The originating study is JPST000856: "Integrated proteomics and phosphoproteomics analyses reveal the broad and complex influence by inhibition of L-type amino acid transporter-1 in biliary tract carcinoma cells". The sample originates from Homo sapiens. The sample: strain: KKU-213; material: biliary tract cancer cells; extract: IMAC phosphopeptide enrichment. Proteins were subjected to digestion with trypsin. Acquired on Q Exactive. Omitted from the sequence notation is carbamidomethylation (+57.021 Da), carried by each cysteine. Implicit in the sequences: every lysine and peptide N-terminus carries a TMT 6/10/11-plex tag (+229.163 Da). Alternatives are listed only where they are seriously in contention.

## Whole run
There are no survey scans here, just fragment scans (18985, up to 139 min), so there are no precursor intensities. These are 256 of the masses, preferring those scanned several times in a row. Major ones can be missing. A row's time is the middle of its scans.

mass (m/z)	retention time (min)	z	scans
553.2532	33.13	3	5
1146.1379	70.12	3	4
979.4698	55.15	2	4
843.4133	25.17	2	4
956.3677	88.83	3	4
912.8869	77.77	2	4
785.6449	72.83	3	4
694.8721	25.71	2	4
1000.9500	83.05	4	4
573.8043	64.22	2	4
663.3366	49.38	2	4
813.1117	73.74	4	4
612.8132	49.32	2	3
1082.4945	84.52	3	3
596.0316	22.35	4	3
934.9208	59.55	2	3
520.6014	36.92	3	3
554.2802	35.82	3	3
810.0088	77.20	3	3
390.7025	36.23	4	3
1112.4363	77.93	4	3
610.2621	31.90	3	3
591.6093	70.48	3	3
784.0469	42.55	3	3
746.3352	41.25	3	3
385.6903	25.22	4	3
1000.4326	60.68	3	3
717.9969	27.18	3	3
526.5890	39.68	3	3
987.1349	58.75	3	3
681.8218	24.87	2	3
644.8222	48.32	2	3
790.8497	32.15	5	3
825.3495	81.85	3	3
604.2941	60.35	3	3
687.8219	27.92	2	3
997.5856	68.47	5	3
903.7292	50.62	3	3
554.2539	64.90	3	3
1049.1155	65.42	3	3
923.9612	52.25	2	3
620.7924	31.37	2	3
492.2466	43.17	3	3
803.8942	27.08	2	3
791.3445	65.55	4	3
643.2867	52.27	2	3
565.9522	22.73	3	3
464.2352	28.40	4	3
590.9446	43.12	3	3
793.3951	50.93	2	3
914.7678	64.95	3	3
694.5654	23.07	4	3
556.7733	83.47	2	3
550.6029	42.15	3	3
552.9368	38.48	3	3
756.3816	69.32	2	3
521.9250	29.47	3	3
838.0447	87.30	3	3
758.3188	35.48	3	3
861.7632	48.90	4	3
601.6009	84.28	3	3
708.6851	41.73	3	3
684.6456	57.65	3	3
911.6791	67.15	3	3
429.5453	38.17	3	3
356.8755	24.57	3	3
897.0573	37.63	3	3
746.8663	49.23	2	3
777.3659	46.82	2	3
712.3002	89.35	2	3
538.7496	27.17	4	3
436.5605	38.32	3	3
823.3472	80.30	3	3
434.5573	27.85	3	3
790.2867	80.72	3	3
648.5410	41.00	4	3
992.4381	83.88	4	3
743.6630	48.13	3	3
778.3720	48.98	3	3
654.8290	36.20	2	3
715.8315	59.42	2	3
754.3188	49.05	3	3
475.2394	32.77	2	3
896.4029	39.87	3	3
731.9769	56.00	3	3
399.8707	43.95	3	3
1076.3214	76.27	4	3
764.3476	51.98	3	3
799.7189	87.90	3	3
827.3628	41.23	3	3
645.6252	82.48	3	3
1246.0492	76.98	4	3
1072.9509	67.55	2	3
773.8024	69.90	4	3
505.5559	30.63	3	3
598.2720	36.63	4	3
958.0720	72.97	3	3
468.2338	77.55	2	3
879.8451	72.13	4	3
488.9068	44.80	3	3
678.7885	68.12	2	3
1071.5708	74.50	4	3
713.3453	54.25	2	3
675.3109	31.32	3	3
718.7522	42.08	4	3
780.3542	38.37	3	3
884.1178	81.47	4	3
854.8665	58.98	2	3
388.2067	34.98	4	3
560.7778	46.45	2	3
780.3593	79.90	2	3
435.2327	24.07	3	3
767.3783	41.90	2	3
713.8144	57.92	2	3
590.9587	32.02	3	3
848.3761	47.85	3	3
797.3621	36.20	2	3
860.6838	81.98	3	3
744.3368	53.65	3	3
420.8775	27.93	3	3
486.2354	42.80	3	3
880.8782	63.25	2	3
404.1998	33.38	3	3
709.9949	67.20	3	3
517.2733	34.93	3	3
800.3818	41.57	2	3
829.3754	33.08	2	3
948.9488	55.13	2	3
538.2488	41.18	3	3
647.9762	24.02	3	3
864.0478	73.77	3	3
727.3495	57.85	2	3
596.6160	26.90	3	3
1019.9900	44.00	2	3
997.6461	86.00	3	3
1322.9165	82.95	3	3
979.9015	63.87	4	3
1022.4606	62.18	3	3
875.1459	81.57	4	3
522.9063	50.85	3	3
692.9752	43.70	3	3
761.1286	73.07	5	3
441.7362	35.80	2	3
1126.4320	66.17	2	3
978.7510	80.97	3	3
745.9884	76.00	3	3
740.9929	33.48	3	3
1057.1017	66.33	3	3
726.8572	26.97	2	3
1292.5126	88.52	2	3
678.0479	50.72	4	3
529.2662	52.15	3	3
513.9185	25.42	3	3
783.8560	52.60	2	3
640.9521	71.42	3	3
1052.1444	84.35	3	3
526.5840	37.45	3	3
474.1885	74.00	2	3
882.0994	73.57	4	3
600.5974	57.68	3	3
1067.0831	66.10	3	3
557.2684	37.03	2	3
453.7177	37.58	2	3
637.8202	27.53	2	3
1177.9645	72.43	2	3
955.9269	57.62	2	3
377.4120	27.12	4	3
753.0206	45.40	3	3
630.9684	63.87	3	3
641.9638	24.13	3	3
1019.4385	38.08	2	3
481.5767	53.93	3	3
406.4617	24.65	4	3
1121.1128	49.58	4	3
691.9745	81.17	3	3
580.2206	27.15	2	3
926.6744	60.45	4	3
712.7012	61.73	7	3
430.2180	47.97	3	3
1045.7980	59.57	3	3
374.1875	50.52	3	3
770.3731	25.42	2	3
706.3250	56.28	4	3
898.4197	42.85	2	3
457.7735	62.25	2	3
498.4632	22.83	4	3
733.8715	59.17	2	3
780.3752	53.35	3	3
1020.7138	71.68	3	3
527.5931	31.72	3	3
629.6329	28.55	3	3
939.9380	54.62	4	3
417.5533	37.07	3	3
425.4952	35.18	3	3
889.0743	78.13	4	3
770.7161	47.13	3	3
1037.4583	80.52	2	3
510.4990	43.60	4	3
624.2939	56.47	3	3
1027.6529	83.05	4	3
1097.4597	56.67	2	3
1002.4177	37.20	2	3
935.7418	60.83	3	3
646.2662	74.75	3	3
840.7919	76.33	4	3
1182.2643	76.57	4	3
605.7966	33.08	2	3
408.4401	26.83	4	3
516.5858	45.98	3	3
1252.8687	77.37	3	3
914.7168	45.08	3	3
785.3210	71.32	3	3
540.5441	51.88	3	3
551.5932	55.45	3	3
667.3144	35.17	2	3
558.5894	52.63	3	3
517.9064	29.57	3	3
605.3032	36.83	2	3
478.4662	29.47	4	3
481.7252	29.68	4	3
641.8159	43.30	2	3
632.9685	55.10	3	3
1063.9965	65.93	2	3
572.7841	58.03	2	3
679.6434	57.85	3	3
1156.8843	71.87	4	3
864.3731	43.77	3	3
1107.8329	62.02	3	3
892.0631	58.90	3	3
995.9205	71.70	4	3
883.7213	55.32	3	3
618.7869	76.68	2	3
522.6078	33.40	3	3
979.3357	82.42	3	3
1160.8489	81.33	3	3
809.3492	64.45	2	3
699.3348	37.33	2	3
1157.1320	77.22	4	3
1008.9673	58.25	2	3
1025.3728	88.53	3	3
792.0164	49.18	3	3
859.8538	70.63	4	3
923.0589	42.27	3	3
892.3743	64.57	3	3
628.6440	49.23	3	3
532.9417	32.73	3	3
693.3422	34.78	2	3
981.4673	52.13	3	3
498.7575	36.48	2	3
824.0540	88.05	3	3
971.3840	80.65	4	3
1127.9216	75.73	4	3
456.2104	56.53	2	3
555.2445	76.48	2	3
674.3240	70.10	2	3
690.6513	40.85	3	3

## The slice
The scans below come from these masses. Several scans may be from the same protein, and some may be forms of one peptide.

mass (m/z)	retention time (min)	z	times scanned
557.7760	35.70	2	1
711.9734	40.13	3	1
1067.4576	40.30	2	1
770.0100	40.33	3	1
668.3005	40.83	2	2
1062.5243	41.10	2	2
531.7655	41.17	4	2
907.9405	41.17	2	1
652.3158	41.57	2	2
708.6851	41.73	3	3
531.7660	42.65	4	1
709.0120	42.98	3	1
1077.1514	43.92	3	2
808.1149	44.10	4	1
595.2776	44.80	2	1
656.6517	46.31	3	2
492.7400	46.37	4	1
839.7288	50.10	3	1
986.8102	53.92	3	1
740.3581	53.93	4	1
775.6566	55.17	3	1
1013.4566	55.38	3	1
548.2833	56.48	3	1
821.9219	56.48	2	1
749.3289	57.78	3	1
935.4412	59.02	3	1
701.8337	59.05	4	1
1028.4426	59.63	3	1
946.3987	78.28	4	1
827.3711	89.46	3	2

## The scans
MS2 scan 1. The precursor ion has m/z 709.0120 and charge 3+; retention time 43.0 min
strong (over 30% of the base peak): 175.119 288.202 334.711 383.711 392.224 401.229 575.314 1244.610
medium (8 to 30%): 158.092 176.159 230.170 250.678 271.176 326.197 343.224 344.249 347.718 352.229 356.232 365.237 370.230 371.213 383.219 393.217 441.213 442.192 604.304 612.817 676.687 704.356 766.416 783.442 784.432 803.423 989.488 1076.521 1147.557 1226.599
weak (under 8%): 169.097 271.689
Ions assigned: y1-NH3 (158.092); y1 (175.119); intact tag (230.170); y2-NH3 (271.176); b2^2 (271.689); y2 (288.202); b4-H3PO4^2 (334.711); b5-H3PO4^2 (392.224); y7-NH3^2 (393.217); b5^2 (441.213); internal PASGE (442.192); b10-H3PO4^2 (612.817); b5-H3PO4 (783.442); y7-H2O (784.432); y12-NH3 (1226.599)
Best match: RRGS[+79.9663]DPASGEVEASQLR selected as M+1
ID confidence: leaning
Source protein: Transmembrane protein 40 (TMEM40, Q8WWA1), if the peptide is right

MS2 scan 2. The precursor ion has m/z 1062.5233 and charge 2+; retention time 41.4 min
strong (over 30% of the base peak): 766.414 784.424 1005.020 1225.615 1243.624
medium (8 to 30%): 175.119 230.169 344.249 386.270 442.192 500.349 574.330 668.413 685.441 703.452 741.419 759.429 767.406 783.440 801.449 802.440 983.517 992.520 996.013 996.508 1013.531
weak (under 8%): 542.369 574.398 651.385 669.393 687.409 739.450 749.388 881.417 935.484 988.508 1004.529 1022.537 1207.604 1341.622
Ions assigned: y1 (175.119); intact tag (230.169); b1 (386.270); internal PASGE (442.192); b2 (542.369); y5 (574.330); b4-H3PO4 (668.413); b5-H3PO4 (783.440); y7-H2O (784.424); y7 (802.440); b5 (881.417); y9 (988.508); precursor-H3PO4^2 (1013.531); y12-H2O (1225.615); y12 (1243.624); y13-NH3 (1341.622)
Best match: RRGS[+79.9663]DPASGEVEASQLR
ID confidence: fairly confident
Source protein: Transmembrane protein 40 (TMEM40, Q8WWA1)

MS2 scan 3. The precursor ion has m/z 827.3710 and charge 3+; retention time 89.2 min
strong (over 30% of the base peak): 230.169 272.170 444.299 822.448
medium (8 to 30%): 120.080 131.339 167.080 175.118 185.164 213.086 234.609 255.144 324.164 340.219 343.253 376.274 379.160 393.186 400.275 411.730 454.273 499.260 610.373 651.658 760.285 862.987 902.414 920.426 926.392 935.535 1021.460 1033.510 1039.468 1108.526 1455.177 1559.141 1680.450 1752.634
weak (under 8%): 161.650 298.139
Ions assigned: y1 (175.118); internal PD (213.086); intact tag (230.169); y2-NH3 (255.144); y2 (272.170); b1 (343.253); b2 (444.299); y5-H3PO4 (499.260); b4-H3PO4 (610.373); b6-H3PO4 (822.448); b6-H2O (902.414); b6 (920.426); b7-H3PO4 (935.535); b7 (1033.510)
Best match: LTPS[+79.9663]PDIIVLS[+79.9663]DNEASS[+79.9663]PR
ID confidence: leaning
Other candidates: LTPS[+79.9663]PDIIVLS[+79.9663]DNEAS[+79.9663]SPR (doubtful)
Positional isomers that this scan does not fully resolve.
Source protein: Transcriptional repressor p66-beta (GATAD2B, Q8WXI9)

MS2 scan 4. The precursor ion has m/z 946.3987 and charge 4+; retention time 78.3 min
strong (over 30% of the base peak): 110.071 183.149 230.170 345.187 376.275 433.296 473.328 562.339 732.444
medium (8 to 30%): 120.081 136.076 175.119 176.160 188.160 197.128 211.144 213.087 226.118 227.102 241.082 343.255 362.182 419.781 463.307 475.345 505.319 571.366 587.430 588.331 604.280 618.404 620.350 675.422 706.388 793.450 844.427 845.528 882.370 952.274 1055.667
Ions assigned: no assignments
Best match: no reliable match

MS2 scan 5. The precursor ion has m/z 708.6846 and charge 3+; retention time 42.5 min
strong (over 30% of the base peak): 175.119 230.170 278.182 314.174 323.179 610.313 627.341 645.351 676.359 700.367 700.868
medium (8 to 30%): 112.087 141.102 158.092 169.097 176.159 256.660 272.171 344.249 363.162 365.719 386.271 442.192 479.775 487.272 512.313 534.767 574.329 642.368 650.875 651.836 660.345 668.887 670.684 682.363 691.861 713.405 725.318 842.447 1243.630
Ions assigned: imm. R-NH3 (112.087); internal PA-CO (141.102); y1-NH3 (158.092); internal PA (169.097); y1 (175.119); intact tag (230.170); b3-H3PO4^2 (256.660); b4-H3PO4^2 (314.174); b4^2 (363.162); y6^2 (365.719); b1 (386.271); internal PASGE (442.192); y8^2 (479.775); b3-H3PO4 (512.313); b9-H3PO4^2 (534.767); b4-H3PO4 (627.341); y5-NH3 (642.368); y12^2 (651.836); y13-NH3^2 (691.861); y13^2 (700.367); y13^2 iso1 (700.868); y6-NH3 (713.405); b4 (725.318); y7-NH3 (842.447)
Best match: RGS[+79.9663]DPASGEVEASQLRR
ID confidence: fairly confident
Source protein: Transmembrane protein 40 (TMEM40, Q8WWA1)

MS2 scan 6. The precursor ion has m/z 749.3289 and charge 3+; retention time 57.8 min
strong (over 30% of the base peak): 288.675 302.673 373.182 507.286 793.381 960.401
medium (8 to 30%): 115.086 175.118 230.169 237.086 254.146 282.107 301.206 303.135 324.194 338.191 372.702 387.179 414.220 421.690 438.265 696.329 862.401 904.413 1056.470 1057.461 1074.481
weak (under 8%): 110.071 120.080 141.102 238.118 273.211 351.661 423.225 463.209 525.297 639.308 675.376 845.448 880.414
Ions assigned: imm. H (110.071); imm. F (120.080); y1 (175.118); intact tag (230.169); b3-H3PO4^2 (254.146); a1 (273.211); b1 (301.206); b4-H3PO4^2 (302.673); b3^2 (303.135); b5-H3PO4^2 (338.191); b4^2 (351.661); b5^2 (387.179); b6-H2O^2 (421.690); b2 (438.265); b3-H3PO4 (507.286); y5 (639.308); b5-H3PO4 (675.376); y6 (696.329); y7 (793.381); y8-H3PO4 (862.401); y10-H3PO4 (1074.481)
Best match: AHS[+79.9663]PASTLPN[+0.9840]S[+79.9663]PGSTFER
ID confidence: tentative
Other candidates: AHS[+79.9663]PAS[+79.9663]TLPNSPGSTFER selected as M+1 (doubtful)
Source protein: Collagen alpha-1(XVII) chain (COL17A1, Q9UMD9)

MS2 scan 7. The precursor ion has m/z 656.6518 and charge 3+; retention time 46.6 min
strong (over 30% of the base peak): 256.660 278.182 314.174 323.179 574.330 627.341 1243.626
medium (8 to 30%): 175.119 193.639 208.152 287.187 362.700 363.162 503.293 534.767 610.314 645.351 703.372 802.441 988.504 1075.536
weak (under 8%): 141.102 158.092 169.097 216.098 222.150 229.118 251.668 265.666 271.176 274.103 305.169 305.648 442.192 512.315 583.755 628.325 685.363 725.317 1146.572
Relative to scan 5, the neutral mass is about 156.10 Da lighter. The peaks in common include that scan's b4, b4^2 and y1.
Ions assigned: internal PA-CO (141.102); y1-NH3 (158.092); internal PA (169.097); y1 (175.119); b1^2 (193.639); internal SQ (216.098); b2^2 (222.150); internal EV (229.118); b3-H3PO4^2 (256.660); y2-NH3 (271.176); internal SGE (274.103); b3^2 (305.648); b4-H3PO4^2 (314.174); b5-H3PO4^2 (362.700); b4^2 (363.162); internal PASGE (442.192); y4 (503.293); b3-H3PO4 (512.315); b9-H3PO4^2 (534.767); y5 (574.330); b9^2 (583.755); b4-H3PO4 (627.341); y6-H2O (685.363); y6 (703.372); b4 (725.317); y7 (802.441); y9 (988.504); y10 (1075.536); y11 (1146.572); y12 (1243.626)
Best match: RGS[+79.9663]DPASGEVEASQLR
ID confidence: confident
Source protein: Transmembrane protein 40 (TMEM40, Q8WWA1)

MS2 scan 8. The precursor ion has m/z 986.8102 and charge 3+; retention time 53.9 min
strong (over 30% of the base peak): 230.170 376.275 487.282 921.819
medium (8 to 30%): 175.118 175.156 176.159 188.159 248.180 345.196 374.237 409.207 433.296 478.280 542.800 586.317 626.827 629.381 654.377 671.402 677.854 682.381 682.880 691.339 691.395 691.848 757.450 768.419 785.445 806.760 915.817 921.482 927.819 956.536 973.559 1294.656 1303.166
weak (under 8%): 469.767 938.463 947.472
Ions assigned: intact tag (230.170); b1 (345.196); y4^2 (374.237); y1 (376.275); y6-H2O^2 (478.280); y6^2 (487.282); y7-H2O^2 (542.800); y8-H3PO4^2 (586.317); b10-H3PO4^2 (626.827); b4-NH3 (654.377); b4 (671.402); y9^2 (691.848); a5 (757.450); b5-NH3 (768.419); b5 (785.445); y6-NH3 (956.536); y6 (973.559)
Best match: DGLRNPETAS[+79.9663]EPLS[+79.9663]EPESQRK
ID confidence: leaning
Other candidates: DGLRNPET[+79.9663]ASEPLS[+79.9663]EPESQRK (doubtful)
Positional isomers that this scan does not fully resolve.
Source protein: Mitoguardin 2 (MIGA2, Q7L4E1)

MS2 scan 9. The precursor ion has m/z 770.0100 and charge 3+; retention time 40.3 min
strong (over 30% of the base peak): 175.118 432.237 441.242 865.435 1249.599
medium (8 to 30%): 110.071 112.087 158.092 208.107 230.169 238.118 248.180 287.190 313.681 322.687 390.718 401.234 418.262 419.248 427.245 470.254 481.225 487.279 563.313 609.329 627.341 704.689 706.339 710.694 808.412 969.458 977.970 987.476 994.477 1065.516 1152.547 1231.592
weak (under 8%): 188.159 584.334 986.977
Ions assigned: imm. R-NH3 (112.087); y1-NH3 (158.092); y1 (175.118); intact tag (230.169); b1 (287.190); b4-H3PO4^2 (313.681); b6-H3PO4^2 (390.718); b2 (401.234); b3-H3PO4 (470.254); b7-H3PO4^2 (481.225); y5 (563.313); y8 (808.412); y9 (865.435); y10 (994.477); y11 (1065.516); y12 (1152.547); y13-H2O (1231.592); y13 (1249.599)
Best match: GNS[+79.9663]RPGT[+79.9663]PSAEGGSTSSTLR
ID confidence: confident
Source protein: General transcription factor IIF subunit 1 (GTF2F1, P35269)

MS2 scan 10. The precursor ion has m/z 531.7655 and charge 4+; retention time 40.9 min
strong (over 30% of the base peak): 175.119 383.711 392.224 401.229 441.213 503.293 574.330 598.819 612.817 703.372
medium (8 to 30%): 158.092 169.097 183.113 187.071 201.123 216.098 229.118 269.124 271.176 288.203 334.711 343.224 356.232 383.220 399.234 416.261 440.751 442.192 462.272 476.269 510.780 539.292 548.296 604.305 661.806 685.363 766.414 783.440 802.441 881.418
Same neutral mass as scan 2, at another charge and at about the same time. Recurring here: scan 2's b5, y1, y5 and y7.
Ions assigned: y1-NH3 (158.092); internal PA (169.097); y1 (175.119); internal GE (187.071); internal EV-CO (201.123); internal SQ (216.098); internal EV (229.118); y2-NH3 (271.176); y2 (288.203); b4-H3PO4^2 (334.711); b5-H3PO4^2 (392.224); y3-NH3 (399.234); y3 (416.261); b6-H3PO4^2 (440.751); b5^2 (441.213); internal PASGE (442.192); b7-H3PO4^2 (476.269); y4 (503.293); b9-H3PO4^2 (548.296); y5 (574.330); b10-H3PO4^2 (612.817); b10^2 (661.806); y6-H2O (685.363); y6 (703.372); b5-H3PO4 (783.440); y7 (802.441); b5 (881.418)
Best match: RRGS[+79.9663]DPASGEVEASQLR
ID confidence: confident
Source protein: Transmembrane protein 40 (TMEM40, Q8WWA1)

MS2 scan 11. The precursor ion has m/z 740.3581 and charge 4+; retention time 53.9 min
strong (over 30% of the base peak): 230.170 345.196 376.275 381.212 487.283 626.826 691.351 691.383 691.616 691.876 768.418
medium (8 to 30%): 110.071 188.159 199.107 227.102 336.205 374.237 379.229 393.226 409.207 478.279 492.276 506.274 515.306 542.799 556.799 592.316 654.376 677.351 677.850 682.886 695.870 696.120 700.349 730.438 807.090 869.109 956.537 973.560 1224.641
Ions assigned: internal PE-CO (199.107); internal PE (227.102); intact tag (230.170); b4^2 (336.205); b1 (345.196); y4^2 (374.237); y1 (376.275); b5^2 (393.226); y6-H2O^2 (478.279); y6^2 (487.283); b7^2 (506.274); b3 (515.306); y7-H2O^2 (542.799); b8^2 (556.799); b9^2 (592.316); b10-H3PO4^2 (626.826); b4-NH3 (654.376); b11-H3PO4^2 (691.351); y10-H3PO4^2 (691.383); y4-NH3 (730.438); b5-NH3 (768.418); y6-NH3 (956.537); y6 (973.560)
Best match: DGLRNPETAS[+79.9663]EPLS[+79.9663]EPESQRK
ID confidence: confident
Source protein: Mitoguardin 2 (MIGA2, Q7L4E1)

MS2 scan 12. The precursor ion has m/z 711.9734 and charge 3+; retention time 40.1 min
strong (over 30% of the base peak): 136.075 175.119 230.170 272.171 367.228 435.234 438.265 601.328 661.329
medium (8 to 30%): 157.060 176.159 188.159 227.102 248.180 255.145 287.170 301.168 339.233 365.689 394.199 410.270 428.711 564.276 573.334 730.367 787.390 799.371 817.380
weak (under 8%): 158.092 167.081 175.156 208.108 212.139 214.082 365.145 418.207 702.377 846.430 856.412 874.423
Ions assigned: imm. Y (136.075); y1-NH3 (158.092); y1 (175.119); internal PE (227.102); intact tag (230.170); y2-NH3 (255.145); y2 (272.171); b3^2 (301.168); a1 (339.233); b4^2 (365.689); b1 (367.228); b5^2 (394.199); a2 (410.270); y3-NH3 (418.207); b6-H2O^2 (428.711); y3 (435.234); b2 (438.265); y4 (564.276); a3 (573.334); b3 (601.328); y5 (661.329); a4 (702.377); b4 (730.367); b5 (787.390); y7-H3PO4 (817.380); a6 (846.430); b6-H2O (856.412); b6 (874.423)
Best match: HAYEGSSSGNSS[+79.9663]PEYPR
ID confidence: fairly confident
Other candidates: HAYEGSSSGNS[+79.9663]SPEYPR (doubtful)
Positional isomers that this scan does not fully resolve.
Source protein: Collagen alpha-1(XVII) chain (COL17A1, Q9UMD9)

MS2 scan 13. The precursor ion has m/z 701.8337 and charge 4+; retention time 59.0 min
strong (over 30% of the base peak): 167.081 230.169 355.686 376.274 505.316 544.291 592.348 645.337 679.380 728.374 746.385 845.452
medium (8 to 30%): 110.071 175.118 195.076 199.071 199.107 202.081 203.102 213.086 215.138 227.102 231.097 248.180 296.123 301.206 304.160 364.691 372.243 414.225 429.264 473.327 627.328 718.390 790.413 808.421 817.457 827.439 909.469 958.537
Ions assigned: internal PE-CO (199.107); internal NS (202.081); internal TT (203.102); internal ET-H2O (213.086); internal PE (227.102); intact tag (230.169); internal ET (231.097); b1 (301.206); b2 (372.243); y1 (376.274); b3 (429.264); y2 (505.316); b4 (544.291); y3 (592.348); b5-H2O (627.328); b5 (645.337); y4 (679.380); a6 (718.390); b6-H2O (728.374); b6 (746.385); y5-H2O (790.413); y5 (808.421); a7 (817.457); b7-H2O (827.439); b7 (845.452); y6 (909.469); b8 (958.537)
Best match: AAGDTTVIENSDVS[+79.9663]PETESSEK
ID confidence: leaning
Other candidates: AAGDTTVIENS[+79.9663]DVSPETESSEK (doubtful)
Positional isomers that this scan does not fully resolve.
Source protein: Kinectin (KTN1, Q86UP2)

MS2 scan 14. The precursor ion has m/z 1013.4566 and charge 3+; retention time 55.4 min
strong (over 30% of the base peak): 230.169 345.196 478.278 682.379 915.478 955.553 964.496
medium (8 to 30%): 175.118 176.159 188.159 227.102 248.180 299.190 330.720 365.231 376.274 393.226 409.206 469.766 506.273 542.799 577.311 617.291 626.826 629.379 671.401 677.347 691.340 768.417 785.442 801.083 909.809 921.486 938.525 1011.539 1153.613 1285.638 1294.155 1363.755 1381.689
Relative to scan 11, the neutral mass is about 79.94 Da heavier. The peaks in common include scan 11's b1, b5^2, b7^2 and y1.
Ions assigned: internal PE (227.102); intact tag (230.169); y3^2 (330.720); b1 (345.196); y4-H3PO4^2 (365.231); y1 (376.274); b5^2 (393.226); y6-H3PO4^2 (478.278); b7^2 (506.273); y7-H3PO4^2 (542.799); b10-H3PO4^2 (626.826); b4 (671.401); b11-H3PO4^2 (691.340); b5-NH3 (768.417); b5 (785.442); y6-H3PO4 (955.553); b7 (1011.539); b11-H3PO4 (1381.689)
Best match: DGLRNPETAS[+79.9663]EPLS[+79.9663]EPES[+79.9663]QRK
ID confidence: leaning
Other candidates: DGLRNPET[+79.9663]ASEPLS[+79.9663]EPES[+79.9663]QRK (doubtful)
Positional isomers that this scan does not fully resolve.
Source protein: Mitoguardin 2 (MIGA2, Q7L4E1)

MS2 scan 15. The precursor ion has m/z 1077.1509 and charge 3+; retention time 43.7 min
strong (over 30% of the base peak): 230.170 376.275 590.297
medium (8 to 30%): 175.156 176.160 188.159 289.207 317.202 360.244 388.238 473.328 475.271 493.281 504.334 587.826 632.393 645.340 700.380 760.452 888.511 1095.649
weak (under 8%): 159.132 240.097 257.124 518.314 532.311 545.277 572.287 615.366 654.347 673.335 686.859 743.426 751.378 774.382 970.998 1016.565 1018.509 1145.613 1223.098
Ions assigned: intact tag (230.170); internal QQ (257.124); a1 (289.207); b1 (317.202); a2 (360.244); y1 (376.275); b2 (388.238); b3 (475.271); y2 (504.334); b4-H2O (572.287); b4 (590.297); y3-NH3 (615.366); y3 (632.393); y4-NH3 (743.426); y4 (760.452); y5 (888.511); y6 (1016.565); y7 (1145.613)
Best match: SASN[+0.9840]GS[+79.9663]KT[+79.9663]DTEEEEEQQQQQK
ID confidence: fairly confident
Source protein: Transcription factor 20 (TCF20, Q9UGU0)

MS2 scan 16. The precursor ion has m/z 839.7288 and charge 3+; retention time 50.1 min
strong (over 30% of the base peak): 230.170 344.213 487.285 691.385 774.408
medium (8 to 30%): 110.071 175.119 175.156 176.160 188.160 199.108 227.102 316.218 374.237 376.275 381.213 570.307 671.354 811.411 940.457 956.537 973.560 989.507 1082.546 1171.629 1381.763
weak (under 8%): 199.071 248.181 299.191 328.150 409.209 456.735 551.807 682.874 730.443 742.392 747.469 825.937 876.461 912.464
Compared with scan 11, this peptide measures about 441.24 Da lighter. Recurring here: that scan's y1, y4^2, y6 and y6^2.
Ions assigned: internal PE-CO (199.108); internal PE (227.102); intact tag (230.170); a1 (316.218); internal PET (328.150); b1 (344.213); y4^2 (374.237); y1 (376.275); y6^2 (487.285); y7^2 (551.807); b3 (570.307); b4 (671.354); y10-H3PO4^2 (691.385); y4-NH3 (730.443); b5 (742.392); y4 (747.469); b6-H3PO4 (811.411); b7-H3PO4 (940.457); y6-NH3 (956.537); y6 (973.560); y8-H3PO4 (1171.629); y10-H3PO4 (1381.763)
Best match: NPETAS[+79.9663]EPLS[+79.9663]EPESQRK
ID confidence: confident
Source protein: Mitoguardin 2 (MIGA2, Q7L4E1)

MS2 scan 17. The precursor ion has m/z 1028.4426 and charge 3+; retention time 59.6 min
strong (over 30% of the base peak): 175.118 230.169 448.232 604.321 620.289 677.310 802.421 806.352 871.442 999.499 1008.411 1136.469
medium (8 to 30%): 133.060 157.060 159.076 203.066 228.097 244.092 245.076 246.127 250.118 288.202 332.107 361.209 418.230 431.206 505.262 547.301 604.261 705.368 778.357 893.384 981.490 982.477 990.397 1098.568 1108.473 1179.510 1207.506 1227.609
Ions assigned: no assignments
Best match: no reliable match

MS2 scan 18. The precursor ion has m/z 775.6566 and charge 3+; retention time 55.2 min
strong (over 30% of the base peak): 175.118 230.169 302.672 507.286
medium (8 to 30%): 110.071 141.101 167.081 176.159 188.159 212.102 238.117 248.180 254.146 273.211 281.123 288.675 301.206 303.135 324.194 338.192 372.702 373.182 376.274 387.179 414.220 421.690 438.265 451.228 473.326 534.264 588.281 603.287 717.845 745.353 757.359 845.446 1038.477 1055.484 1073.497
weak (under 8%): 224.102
Ions assigned: imm. H (110.071); y1 (175.118); internal PN (212.102); intact tag (230.169); b3-H3PO4^2 (254.146); a1 (273.211); b1 (301.206); b4-H3PO4^2 (302.672); b3^2 (303.135); b5-H3PO4^2 (338.192); b5^2 (387.179); b6-H3PO4^2 (421.690); b2 (438.265); y3 (451.228); b3-H3PO4 (507.286); y4-H3PO4 (534.264); y10-H3PO4 (1073.497)
Best match: AHS[+79.9663]PAS[+79.9663]TLPNSPGST[+79.9663]FER
ID confidence: tentative
Other candidates: AHS[+79.9663]PAS[+79.9663]TLPNS[+79.9663]PGSTFER (doubtful); AHS[+79.9663]PAST[+79.9663]LPNSPGST[+79.9663]FER (doubtful); AHS[+79.9663]PAS[+79.9663]TLPNSPGS[+79.9663]TFER (doubtful)
Positional isomers that this scan does not fully resolve.
Source protein: Collagen alpha-1(XVII) chain (COL17A1, Q9UMD9)

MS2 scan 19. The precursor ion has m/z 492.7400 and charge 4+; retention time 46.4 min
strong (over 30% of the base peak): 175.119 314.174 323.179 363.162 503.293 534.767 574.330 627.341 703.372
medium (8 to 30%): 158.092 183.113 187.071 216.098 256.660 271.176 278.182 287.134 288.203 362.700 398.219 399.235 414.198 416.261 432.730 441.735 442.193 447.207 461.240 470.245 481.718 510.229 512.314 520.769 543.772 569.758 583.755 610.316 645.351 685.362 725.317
The same neutral mass as scan 7, at another charge and at about the same time. Shared peaks include that scan's b4, b4^2, b9^2, y1, y4, y5 and y6.
Ions assigned: y1-NH3 (158.092); y1 (175.119); internal GE (187.071); internal SQ (216.098); b3-H3PO4^2 (256.660); y2-NH3 (271.176); internal ASQ (287.134); y2 (288.203); b4-H3PO4^2 (314.174); b5-H3PO4^2 (362.700); b4^2 (363.162); b6-H3PO4^2 (398.219); y3-NH3 (399.235); y3 (416.261); b7-H3PO4^2 (441.735); internal PASGE (442.193); b6^2 (447.207); b8-H3PO4^2 (470.245); b7-H2O^2 (481.718); y4 (503.293); b8-H2O^2 (510.229); b3-H3PO4 (512.314); b9-H3PO4^2 (534.767); y5 (574.330); b9^2 (583.755); b4-H3PO4 (627.341); y6-H2O (685.362); y6 (703.372); b4 (725.317)
Best match: RGS[+79.9663]DPASGEVEASQLR
ID confidence: confident
Source protein: Transmembrane protein 40 (TMEM40, Q8WWA1)

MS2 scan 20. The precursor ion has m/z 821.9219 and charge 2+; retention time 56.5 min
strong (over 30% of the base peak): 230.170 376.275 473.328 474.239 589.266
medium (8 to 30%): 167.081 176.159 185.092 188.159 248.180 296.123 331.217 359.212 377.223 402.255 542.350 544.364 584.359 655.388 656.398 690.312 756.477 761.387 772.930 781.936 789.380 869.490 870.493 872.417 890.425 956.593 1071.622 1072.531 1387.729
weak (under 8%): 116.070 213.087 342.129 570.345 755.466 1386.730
Ions assigned: internal SP-H2O (167.081); internal SP (185.092); intact tag (230.170); a1 (331.217); b1 (359.212); y1 (376.275); y2 (473.328); b2 (474.239); y3-H2O (542.350); b3 (589.266); y5-H2O (756.477); precursor-H3PO4^2 (772.930); b6-H3PO4 (872.417); y7-H3PO4 (956.593); y8-H3PO4 (1071.622); b8-H3PO4 (1072.531)
Best match: EN[+0.9840]DT[+79.9663]VTISPK
ID confidence: fairly confident
Source protein: Transcription factor 20 (TCF20, Q9UGU0)

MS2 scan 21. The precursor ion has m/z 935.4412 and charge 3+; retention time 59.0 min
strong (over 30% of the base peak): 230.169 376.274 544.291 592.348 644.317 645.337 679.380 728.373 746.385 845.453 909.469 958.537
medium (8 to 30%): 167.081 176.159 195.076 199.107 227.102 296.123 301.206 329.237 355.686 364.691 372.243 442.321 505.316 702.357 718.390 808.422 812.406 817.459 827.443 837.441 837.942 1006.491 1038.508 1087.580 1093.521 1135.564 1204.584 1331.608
Ions assigned: internal PE-CO (199.107); internal PE (227.102); intact tag (230.169); b1 (301.206); b2 (372.243); y1 (376.274); y2 (505.316); b4 (544.291); y3 (592.348); b5 (645.337); y4 (679.380); a6 (718.390); b6-H2O (728.373); b6 (746.385); y5 (808.422); a7 (817.459); b7-H2O (827.443); b7 (845.453); y6 (909.469); b8 (958.537); y7 (1038.508); b9 (1087.580); y8 (1135.564); y9-H3PO4 (1204.584)
Best match: AAGDTTVIENSDVS[+79.9663]PETESSEK
ID confidence: fairly confident
Other candidates: AAGDTTVIENS[+79.9663]DVSPETESSEK (doubtful)
Positional isomers that this scan does not fully resolve.
Source protein: Kinectin (KTN1, Q86UP2)

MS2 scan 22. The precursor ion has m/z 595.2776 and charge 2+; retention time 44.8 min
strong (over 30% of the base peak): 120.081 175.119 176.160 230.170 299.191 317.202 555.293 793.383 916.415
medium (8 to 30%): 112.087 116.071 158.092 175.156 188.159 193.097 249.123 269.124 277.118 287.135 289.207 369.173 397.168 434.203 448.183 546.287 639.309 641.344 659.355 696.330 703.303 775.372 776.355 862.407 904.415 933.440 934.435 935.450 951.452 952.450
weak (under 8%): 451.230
Ions assigned: imm. R-NH3 (112.087); imm. F (120.081); y1-NH3 (158.092); y1 (175.119); intact tag (230.170); y2-NH3 (287.135); a1 (369.173); b1 (397.168); y3-NH3 (434.203); y3 (451.230); precursor-H3PO4^2 (546.287); y5 (639.309); b5-H3PO4 (641.344); y6 (696.330); y7-H2O (775.372); y7-NH3 (776.355); y7 (793.383)
Best match: S[+79.9663]PGSTFER
ID confidence: confident
Source protein: Collagen alpha-1(XVII) chain (COL17A1, Q9UMD9)

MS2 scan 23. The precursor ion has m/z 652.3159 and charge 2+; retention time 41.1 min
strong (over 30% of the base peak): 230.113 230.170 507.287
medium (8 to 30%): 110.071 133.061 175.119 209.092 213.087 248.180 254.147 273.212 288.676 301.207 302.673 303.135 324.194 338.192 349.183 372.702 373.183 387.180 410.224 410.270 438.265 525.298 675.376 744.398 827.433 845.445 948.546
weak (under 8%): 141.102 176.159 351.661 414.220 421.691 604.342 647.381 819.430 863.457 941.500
Ions assigned: imm. H (110.071); y1 (133.061); y2-NH3 (213.087); y2 (230.113); intact tag (230.170); a1 (273.212); b1 (301.207); b5-H3PO4^2 (338.192); b5^2 (387.180); a2 (410.270); b6-H2O^2 (421.691); b2 (438.265); b3-H3PO4 (507.287); b4-H3PO4 (604.342); b5-H3PO4 (675.376); b7-H3PO4 (863.457)
Best match: AHS[+79.9663]PASTLPN
ID confidence: confident
Source protein: Collagen alpha-1(XVII) chain (COL17A1, Q9UMD9)

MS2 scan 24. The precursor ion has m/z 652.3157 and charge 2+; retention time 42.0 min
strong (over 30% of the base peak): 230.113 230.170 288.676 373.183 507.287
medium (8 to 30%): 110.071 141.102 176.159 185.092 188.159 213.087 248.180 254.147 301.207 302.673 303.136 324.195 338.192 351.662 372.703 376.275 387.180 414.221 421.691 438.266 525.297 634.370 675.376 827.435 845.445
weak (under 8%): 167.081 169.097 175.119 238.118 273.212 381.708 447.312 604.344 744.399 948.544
The same precursor as scan 23. Shared peaks include that scan's b1, b2, b5^2 and y2.
Ions assigned: imm. H (110.071); internal PA-CO (141.102); internal PA (169.097); y2-NH3 (213.087); y2 (230.113); intact tag (230.170); a1 (273.212); b1 (301.207); b5-H3PO4^2 (338.192); b6-H3PO4^2 (381.708); b5^2 (387.180); b6-H2O^2 (421.691); b2 (438.266); b3-H3PO4 (507.287); b4-H3PO4 (604.344); b5-H3PO4 (675.376)
Best match: AHS[+79.9663]PASTLPN
ID confidence: tentative
Source protein: Collagen alpha-1(XVII) chain (COL17A1, Q9UMD9), if the peptide is right

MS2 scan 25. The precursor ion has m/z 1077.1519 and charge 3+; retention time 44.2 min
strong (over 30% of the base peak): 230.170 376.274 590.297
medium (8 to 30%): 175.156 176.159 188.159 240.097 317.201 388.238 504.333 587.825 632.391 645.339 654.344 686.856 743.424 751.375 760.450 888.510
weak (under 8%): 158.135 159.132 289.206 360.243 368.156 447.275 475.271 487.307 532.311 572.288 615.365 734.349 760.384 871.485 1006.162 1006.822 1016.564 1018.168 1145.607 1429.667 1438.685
The same precursor as scan 15. The peaks in common include scan 15's b4, y1, y2, y3, y4, y5, y6 and y7.
Ions assigned: intact tag (230.170); a1 (289.206); b1 (317.201); a2 (360.243); y1 (376.274); b2 (388.238); a3 (447.275); b3 (475.271); y2-NH3 (487.307); y2 (504.333); b4-H2O (572.288); b4 (590.297); y3-NH3 (615.365); y3 (632.391); y4-NH3 (743.424); y4 (760.450); y5-NH3 (871.485); y5 (888.510); y6 (1016.564); y7 (1145.607)
Best match: SASN[+0.9840]GS[+79.9663]KT[+79.9663]DTEEEEEQQQQQK
ID confidence: fairly confident
Source protein: Transcription factor 20 (TCF20, Q9UGU0)

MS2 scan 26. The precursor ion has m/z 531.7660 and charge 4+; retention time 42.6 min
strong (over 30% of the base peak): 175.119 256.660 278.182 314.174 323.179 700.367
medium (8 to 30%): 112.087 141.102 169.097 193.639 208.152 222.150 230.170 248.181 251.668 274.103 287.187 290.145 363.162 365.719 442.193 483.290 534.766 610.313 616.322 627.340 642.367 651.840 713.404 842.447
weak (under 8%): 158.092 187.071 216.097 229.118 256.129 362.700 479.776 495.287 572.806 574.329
Same neutral mass as scan 5, in a different charge state and at about the same time. The peaks in common include scan 5's b4^2, y1, y6^2, y8^2, y12^2 and y13^2.
Ions assigned: imm. R-NH3 (112.087); internal PA-CO (141.102); y1-NH3 (158.092); internal PA (169.097); y1 (175.119); internal GE (187.071); b1^2 (193.639); internal SQ (216.097); b2^2 (222.150); internal EV (229.118); intact tag (230.170); internal PAS (256.129); b3-H3PO4^2 (256.660); internal SGE (274.103); b4-H3PO4^2 (314.174); b5-H3PO4^2 (362.700); b4^2 (363.162); y6^2 (365.719); internal PASGE (442.193); y8^2 (479.776); b9-H3PO4^2 (534.766); y10^2 (572.806); y11^2 (616.322); b4-H3PO4 (627.340); y5-NH3 (642.367); y12^2 (651.840); y13^2 (700.367); y6-NH3 (713.404); y7-NH3 (842.447)
Best match: RGS[+79.9663]DPASGEVEASQLRR
ID confidence: confident
Source protein: Transmembrane protein 40 (TMEM40, Q8WWA1)

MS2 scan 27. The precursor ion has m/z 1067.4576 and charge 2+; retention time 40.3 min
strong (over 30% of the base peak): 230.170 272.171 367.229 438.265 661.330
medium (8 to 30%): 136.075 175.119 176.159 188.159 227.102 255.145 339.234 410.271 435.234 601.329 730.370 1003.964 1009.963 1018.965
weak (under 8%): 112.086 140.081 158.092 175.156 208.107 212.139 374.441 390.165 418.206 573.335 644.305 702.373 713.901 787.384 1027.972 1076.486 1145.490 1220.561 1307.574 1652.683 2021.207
The same neutral mass as scan 12, in a different charge state and at about the same time. Shared peaks include that scan's b2, b3, b4, b5, y1, y2, y3 and y5.
Ions assigned: imm. R-NH3 (112.086); imm. Y (136.075); y1-NH3 (158.092); y1 (175.119); internal PE (227.102); intact tag (230.170); y2-NH3 (255.145); y2 (272.171); a1 (339.234); b1 (367.229); internal PEY (390.165); a2 (410.271); y3-NH3 (418.206); y3 (435.234); b2 (438.265); a3 (573.335); b3 (601.329); y5-NH3 (644.305); y5 (661.330); a4 (702.373); b4 (730.370); b5 (787.384)
Best match: HAYEGSSSGNSS[+79.9663]PEYPR
ID confidence: fairly confident
Other candidates: HAYEGSSSGNS[+79.9663]SPEYPR (doubtful)
Positional isomers that this scan does not fully resolve.
Source protein: Collagen alpha-1(XVII) chain (COL17A1, Q9UMD9)

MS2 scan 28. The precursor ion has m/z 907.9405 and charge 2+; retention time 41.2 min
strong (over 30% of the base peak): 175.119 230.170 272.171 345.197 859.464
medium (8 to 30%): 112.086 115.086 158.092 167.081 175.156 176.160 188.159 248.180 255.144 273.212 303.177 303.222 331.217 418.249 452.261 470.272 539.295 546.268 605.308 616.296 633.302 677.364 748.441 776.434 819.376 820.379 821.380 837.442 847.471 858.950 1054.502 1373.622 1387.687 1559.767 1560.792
Ions assigned: imm. R-NH3 (112.086); y1-NH3 (158.092); y1 (175.119); intact tag (230.170); y2-NH3 (255.144); y2 (272.171); a1 (303.222); b1 (331.217); b2 (418.249); y4-H2O (452.261); y4 (470.272); y5-H3PO4 (539.295); b5 (677.364); a6 (748.441); b6 (776.434); b7 (847.471)
Best match: TSTTGVATTQS[+79.9663]PTPR selected as M+1
ID confidence: leaning
Other candidates: TSTTGVATTQSPT[+79.9663]PR selected as M+1 (doubtful)
Positional isomers that this scan does not fully resolve.
Source protein: LIM domain only protein 7 (LMO7, Q8WWI1)

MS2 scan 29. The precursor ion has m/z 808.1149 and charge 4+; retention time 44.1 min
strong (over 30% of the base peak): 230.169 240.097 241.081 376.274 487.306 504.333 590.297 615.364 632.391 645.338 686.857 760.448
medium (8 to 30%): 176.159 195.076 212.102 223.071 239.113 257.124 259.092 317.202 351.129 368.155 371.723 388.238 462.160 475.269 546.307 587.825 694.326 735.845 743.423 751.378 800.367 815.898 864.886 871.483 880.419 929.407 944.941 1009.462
The same neutral mass as scan 15, in a different charge state and at about the same time. A modification may sit on another residue here, which would move the fragments between the two sites. Shared peaks include scan 15's b1, b2, b3, b4, y1, y2, y3 and y4.
Ions assigned: intact tag (230.169); internal EE-H2O (241.081); internal QQ (257.124); internal EE (259.092); b1 (317.202); y1 (376.274); b2 (388.238); b3 (475.269); y2-NH3 (487.306); y2 (504.333); b8-H3PO4^2 (587.825); b4 (590.297); y3-NH3 (615.364); y3 (632.391); b9-H3PO4^2 (645.338); b9^2 (694.326); b10-H3PO4^2 (735.845); y4-NH3 (743.423); y4 (760.448); b11-H3PO4^2 (800.367); b12-H3PO4^2 (864.886); y5-NH3 (871.483); b13-H3PO4^2 (929.407)
Best match: SASN[+0.9840]GS[+79.9663]KTDT[+79.9663]EEEEEQQQQQK
ID confidence: fairly confident
Source protein: Transcription factor 20 (TCF20, Q9UGU0)

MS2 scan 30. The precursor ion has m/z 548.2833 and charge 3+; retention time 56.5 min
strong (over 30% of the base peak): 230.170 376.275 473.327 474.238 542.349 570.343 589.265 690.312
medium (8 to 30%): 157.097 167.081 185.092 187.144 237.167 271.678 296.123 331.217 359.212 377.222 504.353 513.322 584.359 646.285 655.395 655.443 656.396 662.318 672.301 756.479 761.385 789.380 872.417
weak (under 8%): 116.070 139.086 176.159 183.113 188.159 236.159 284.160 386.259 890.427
Ions assigned: internal SP-CO (157.097); internal SP-H2O (167.081); internal SP (185.092); intact tag (230.170); y2^2 (237.167); y3-H2O^2 (271.678); a1 (331.217); b1 (359.212); y1 (376.275); y2 (473.327); b2 (474.238); y3-H2O (542.349); b3 (589.265); a4 (662.318); b4-H2O (672.301); b4 (690.312); y5-H3PO4 (756.479); a5 (761.385); b5 (789.380); b6-H3PO4 (872.417)
Best match: EN[+0.9840]DTVT[+79.9663]ISPK
ID confidence: doubtful
Source protein: Transcription factor 20 (TCF20, Q9UGU0), if the peptide is right

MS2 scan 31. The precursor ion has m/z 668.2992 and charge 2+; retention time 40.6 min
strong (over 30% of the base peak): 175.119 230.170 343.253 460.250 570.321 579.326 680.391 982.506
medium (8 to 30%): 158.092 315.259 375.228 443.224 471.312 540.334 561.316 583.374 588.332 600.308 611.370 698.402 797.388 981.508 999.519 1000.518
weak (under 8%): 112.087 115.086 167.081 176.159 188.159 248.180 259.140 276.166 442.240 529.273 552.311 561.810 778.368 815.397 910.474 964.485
Ions assigned: imm. R-NH3 (112.087); y1-NH3 (158.092); y1 (175.119); intact tag (230.170); y2-NH3 (259.140); y2 (276.166); a1 (315.259); b1 (343.253); y4-H2O (442.240); y4-NH3 (443.224); y4 (460.250); b2 (471.312); y5-H3PO4 (529.273); b3-H3PO4 (540.334); y6-H3PO4 (600.308); b4-H3PO4 (611.370); b5-H3PO4 (778.368)
Best match: LQS[+79.9663]AS[+79.9663]PSTR
ID confidence: confident
Source protein: Collagen alpha-1(XVII) chain (COL17A1, Q9UMD9)

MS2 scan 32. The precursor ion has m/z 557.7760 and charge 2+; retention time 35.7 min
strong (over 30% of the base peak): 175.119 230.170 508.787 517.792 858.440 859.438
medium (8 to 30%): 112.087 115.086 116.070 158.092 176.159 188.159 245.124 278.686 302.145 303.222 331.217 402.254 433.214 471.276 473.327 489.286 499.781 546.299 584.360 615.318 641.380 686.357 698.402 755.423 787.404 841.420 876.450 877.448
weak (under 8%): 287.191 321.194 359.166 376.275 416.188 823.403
Ions assigned: imm. R-NH3 (112.087); y1-NH3 (158.092); y1 (175.119); intact tag (230.170); y2-NH3 (245.124); y3-NH3 (302.145); a1 (303.222); b1 (331.217); y4-NH3 (359.166); b2 (402.254); y5-NH3 (416.188); y5 (433.214); b3-H3PO4 (471.276); precursor-H3PO4^2 (508.787); y6 (546.299); b4-H3PO4 (584.360); y7-H3PO4 (615.318); b5-H3PO4 (641.380); y8-H3PO4 (686.357); b6-H3PO4 (698.402); b7-H3PO4 (755.423)
Best match: TAS[+79.9663]LGGGSR
ID confidence: confident
Source protein: Collagen alpha-1(XVII) chain (COL17A1, Q9UMD9)

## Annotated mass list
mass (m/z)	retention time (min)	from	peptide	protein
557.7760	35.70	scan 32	TAS[+79.9663]LGGGSR	COL17A1
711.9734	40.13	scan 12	HAYEGSSSGNSS[+79.9663]PEYPR (site uncertain)	COL17A1
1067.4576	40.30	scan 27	HAYEGSSSGNSS[+79.9663]PEYPR (site uncertain)	COL17A1
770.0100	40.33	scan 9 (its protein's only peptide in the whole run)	GNS[+79.9663]RPGT[+79.9663]PSAEGGSTSSTLR	GTF2F1 (rests on one peptide)
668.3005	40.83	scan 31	LQS[+79.9663]AS[+79.9663]PSTR	COL17A1
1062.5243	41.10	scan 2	RRGS[+79.9663]DPASGEVEASQLR	TMEM40
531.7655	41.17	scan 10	RRGS[+79.9663]DPASGEVEASQLR	TMEM40
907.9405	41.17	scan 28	TSTTGVATTQS[+79.9663]PTPR selected as M+1 (site uncertain)	LMO7
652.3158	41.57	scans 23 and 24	AHS[+79.9663]PASTLPN	COL17A1
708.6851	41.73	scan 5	RGS[+79.9663]DPASGEVEASQLRR	TMEM40
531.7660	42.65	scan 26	RGS[+79.9663]DPASGEVEASQLRR	TMEM40
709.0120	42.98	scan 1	RRGS[+79.9663]DPASGEVEASQLR selected as M+1 (uncertain)	TMEM40, if the peptide is right
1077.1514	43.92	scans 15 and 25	SASN[+0.9840]GS[+79.9663]KT[+79.9663]DTEEEEEQQQQQK	TCF20
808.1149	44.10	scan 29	SASN[+0.9840]GS[+79.9663]KTDT[+79.9663]EEEEEQQQQQK	TCF20
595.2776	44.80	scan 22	S[+79.9663]PGSTFER	COL17A1
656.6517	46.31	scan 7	RGS[+79.9663]DPASGEVEASQLR	TMEM40
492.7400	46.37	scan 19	RGS[+79.9663]DPASGEVEASQLR	TMEM40
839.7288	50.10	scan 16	NPETAS[+79.9663]EPLS[+79.9663]EPESQRK	MIGA2
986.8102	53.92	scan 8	DGLRNPETAS[+79.9663]EPLS[+79.9663]EPESQRK (site uncertain)	MIGA2
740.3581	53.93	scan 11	DGLRNPETAS[+79.9663]EPLS[+79.9663]EPESQRK	MIGA2
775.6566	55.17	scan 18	AHS[+79.9663]PAS[+79.9663]TLPNSPGST[+79.9663]FER (site uncertain)	COL17A1
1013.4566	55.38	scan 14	DGLRNPETAS[+79.9663]EPLS[+79.9663]EPES[+79.9663]QRK (site uncertain)	MIGA2
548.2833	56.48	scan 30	EN[+0.9840]DTVT[+79.9663]ISPK (only a guess)	TCF20, if the peptide is right
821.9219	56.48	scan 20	EN[+0.9840]DT[+79.9663]VTISPK	TCF20
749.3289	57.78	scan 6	AHS[+79.9663]PASTLPN[+0.9840]S[+79.9663]PGSTFER (modification uncertain)	COL17A1
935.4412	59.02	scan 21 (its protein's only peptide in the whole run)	AAGDTTVIENSDVS[+79.9663]PETESSEK (site uncertain)	KTN1 (rests on one peptide)
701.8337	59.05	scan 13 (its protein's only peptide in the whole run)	AAGDTTVIENSDVS[+79.9663]PETESSEK (site uncertain)	KTN1 (rests on one peptide)
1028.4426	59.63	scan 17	not assigned	-
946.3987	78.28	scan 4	not assigned	-
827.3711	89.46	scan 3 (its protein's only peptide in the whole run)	LTPS[+79.9663]PDIIVLS[+79.9663]DNEASS[+79.9663]PR (site uncertain)	GATAD2B (rests on one peptide)

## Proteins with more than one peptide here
- Scans 2, 5, 7, 10, 19 and 26: 3 peptides of Transmembrane protein 40 (TMEM40, Q8WWA1). These scans cover residues 134-151 of its 233 residues. Scan 1 may belong here too.
- Scans 6, 12, 18, 22, 23, 27, 31 and 32: 6 peptides of Collagen alpha-1(XVII) chain (COL17A1, Q9UMD9). These scans cover residues 43-51, 83-100, 107-123 and 146-154 of its 1497 residues. Scan 24 may belong here too.
- Scans 8, 11, 14 and 16: 2 peptides of Mitoguardin 2 (MIGA2, Q7L4E1). These scans cover residues 211-231 of its 593 residues.
- Scans 15, 20, 25 and 29: 2 peptides of Transcription factor 20 (TCF20, Q9UGU0). These scans cover residues 1515-1524 and 1755-1775 of its 1960 residues. Scan 30 may belong here too.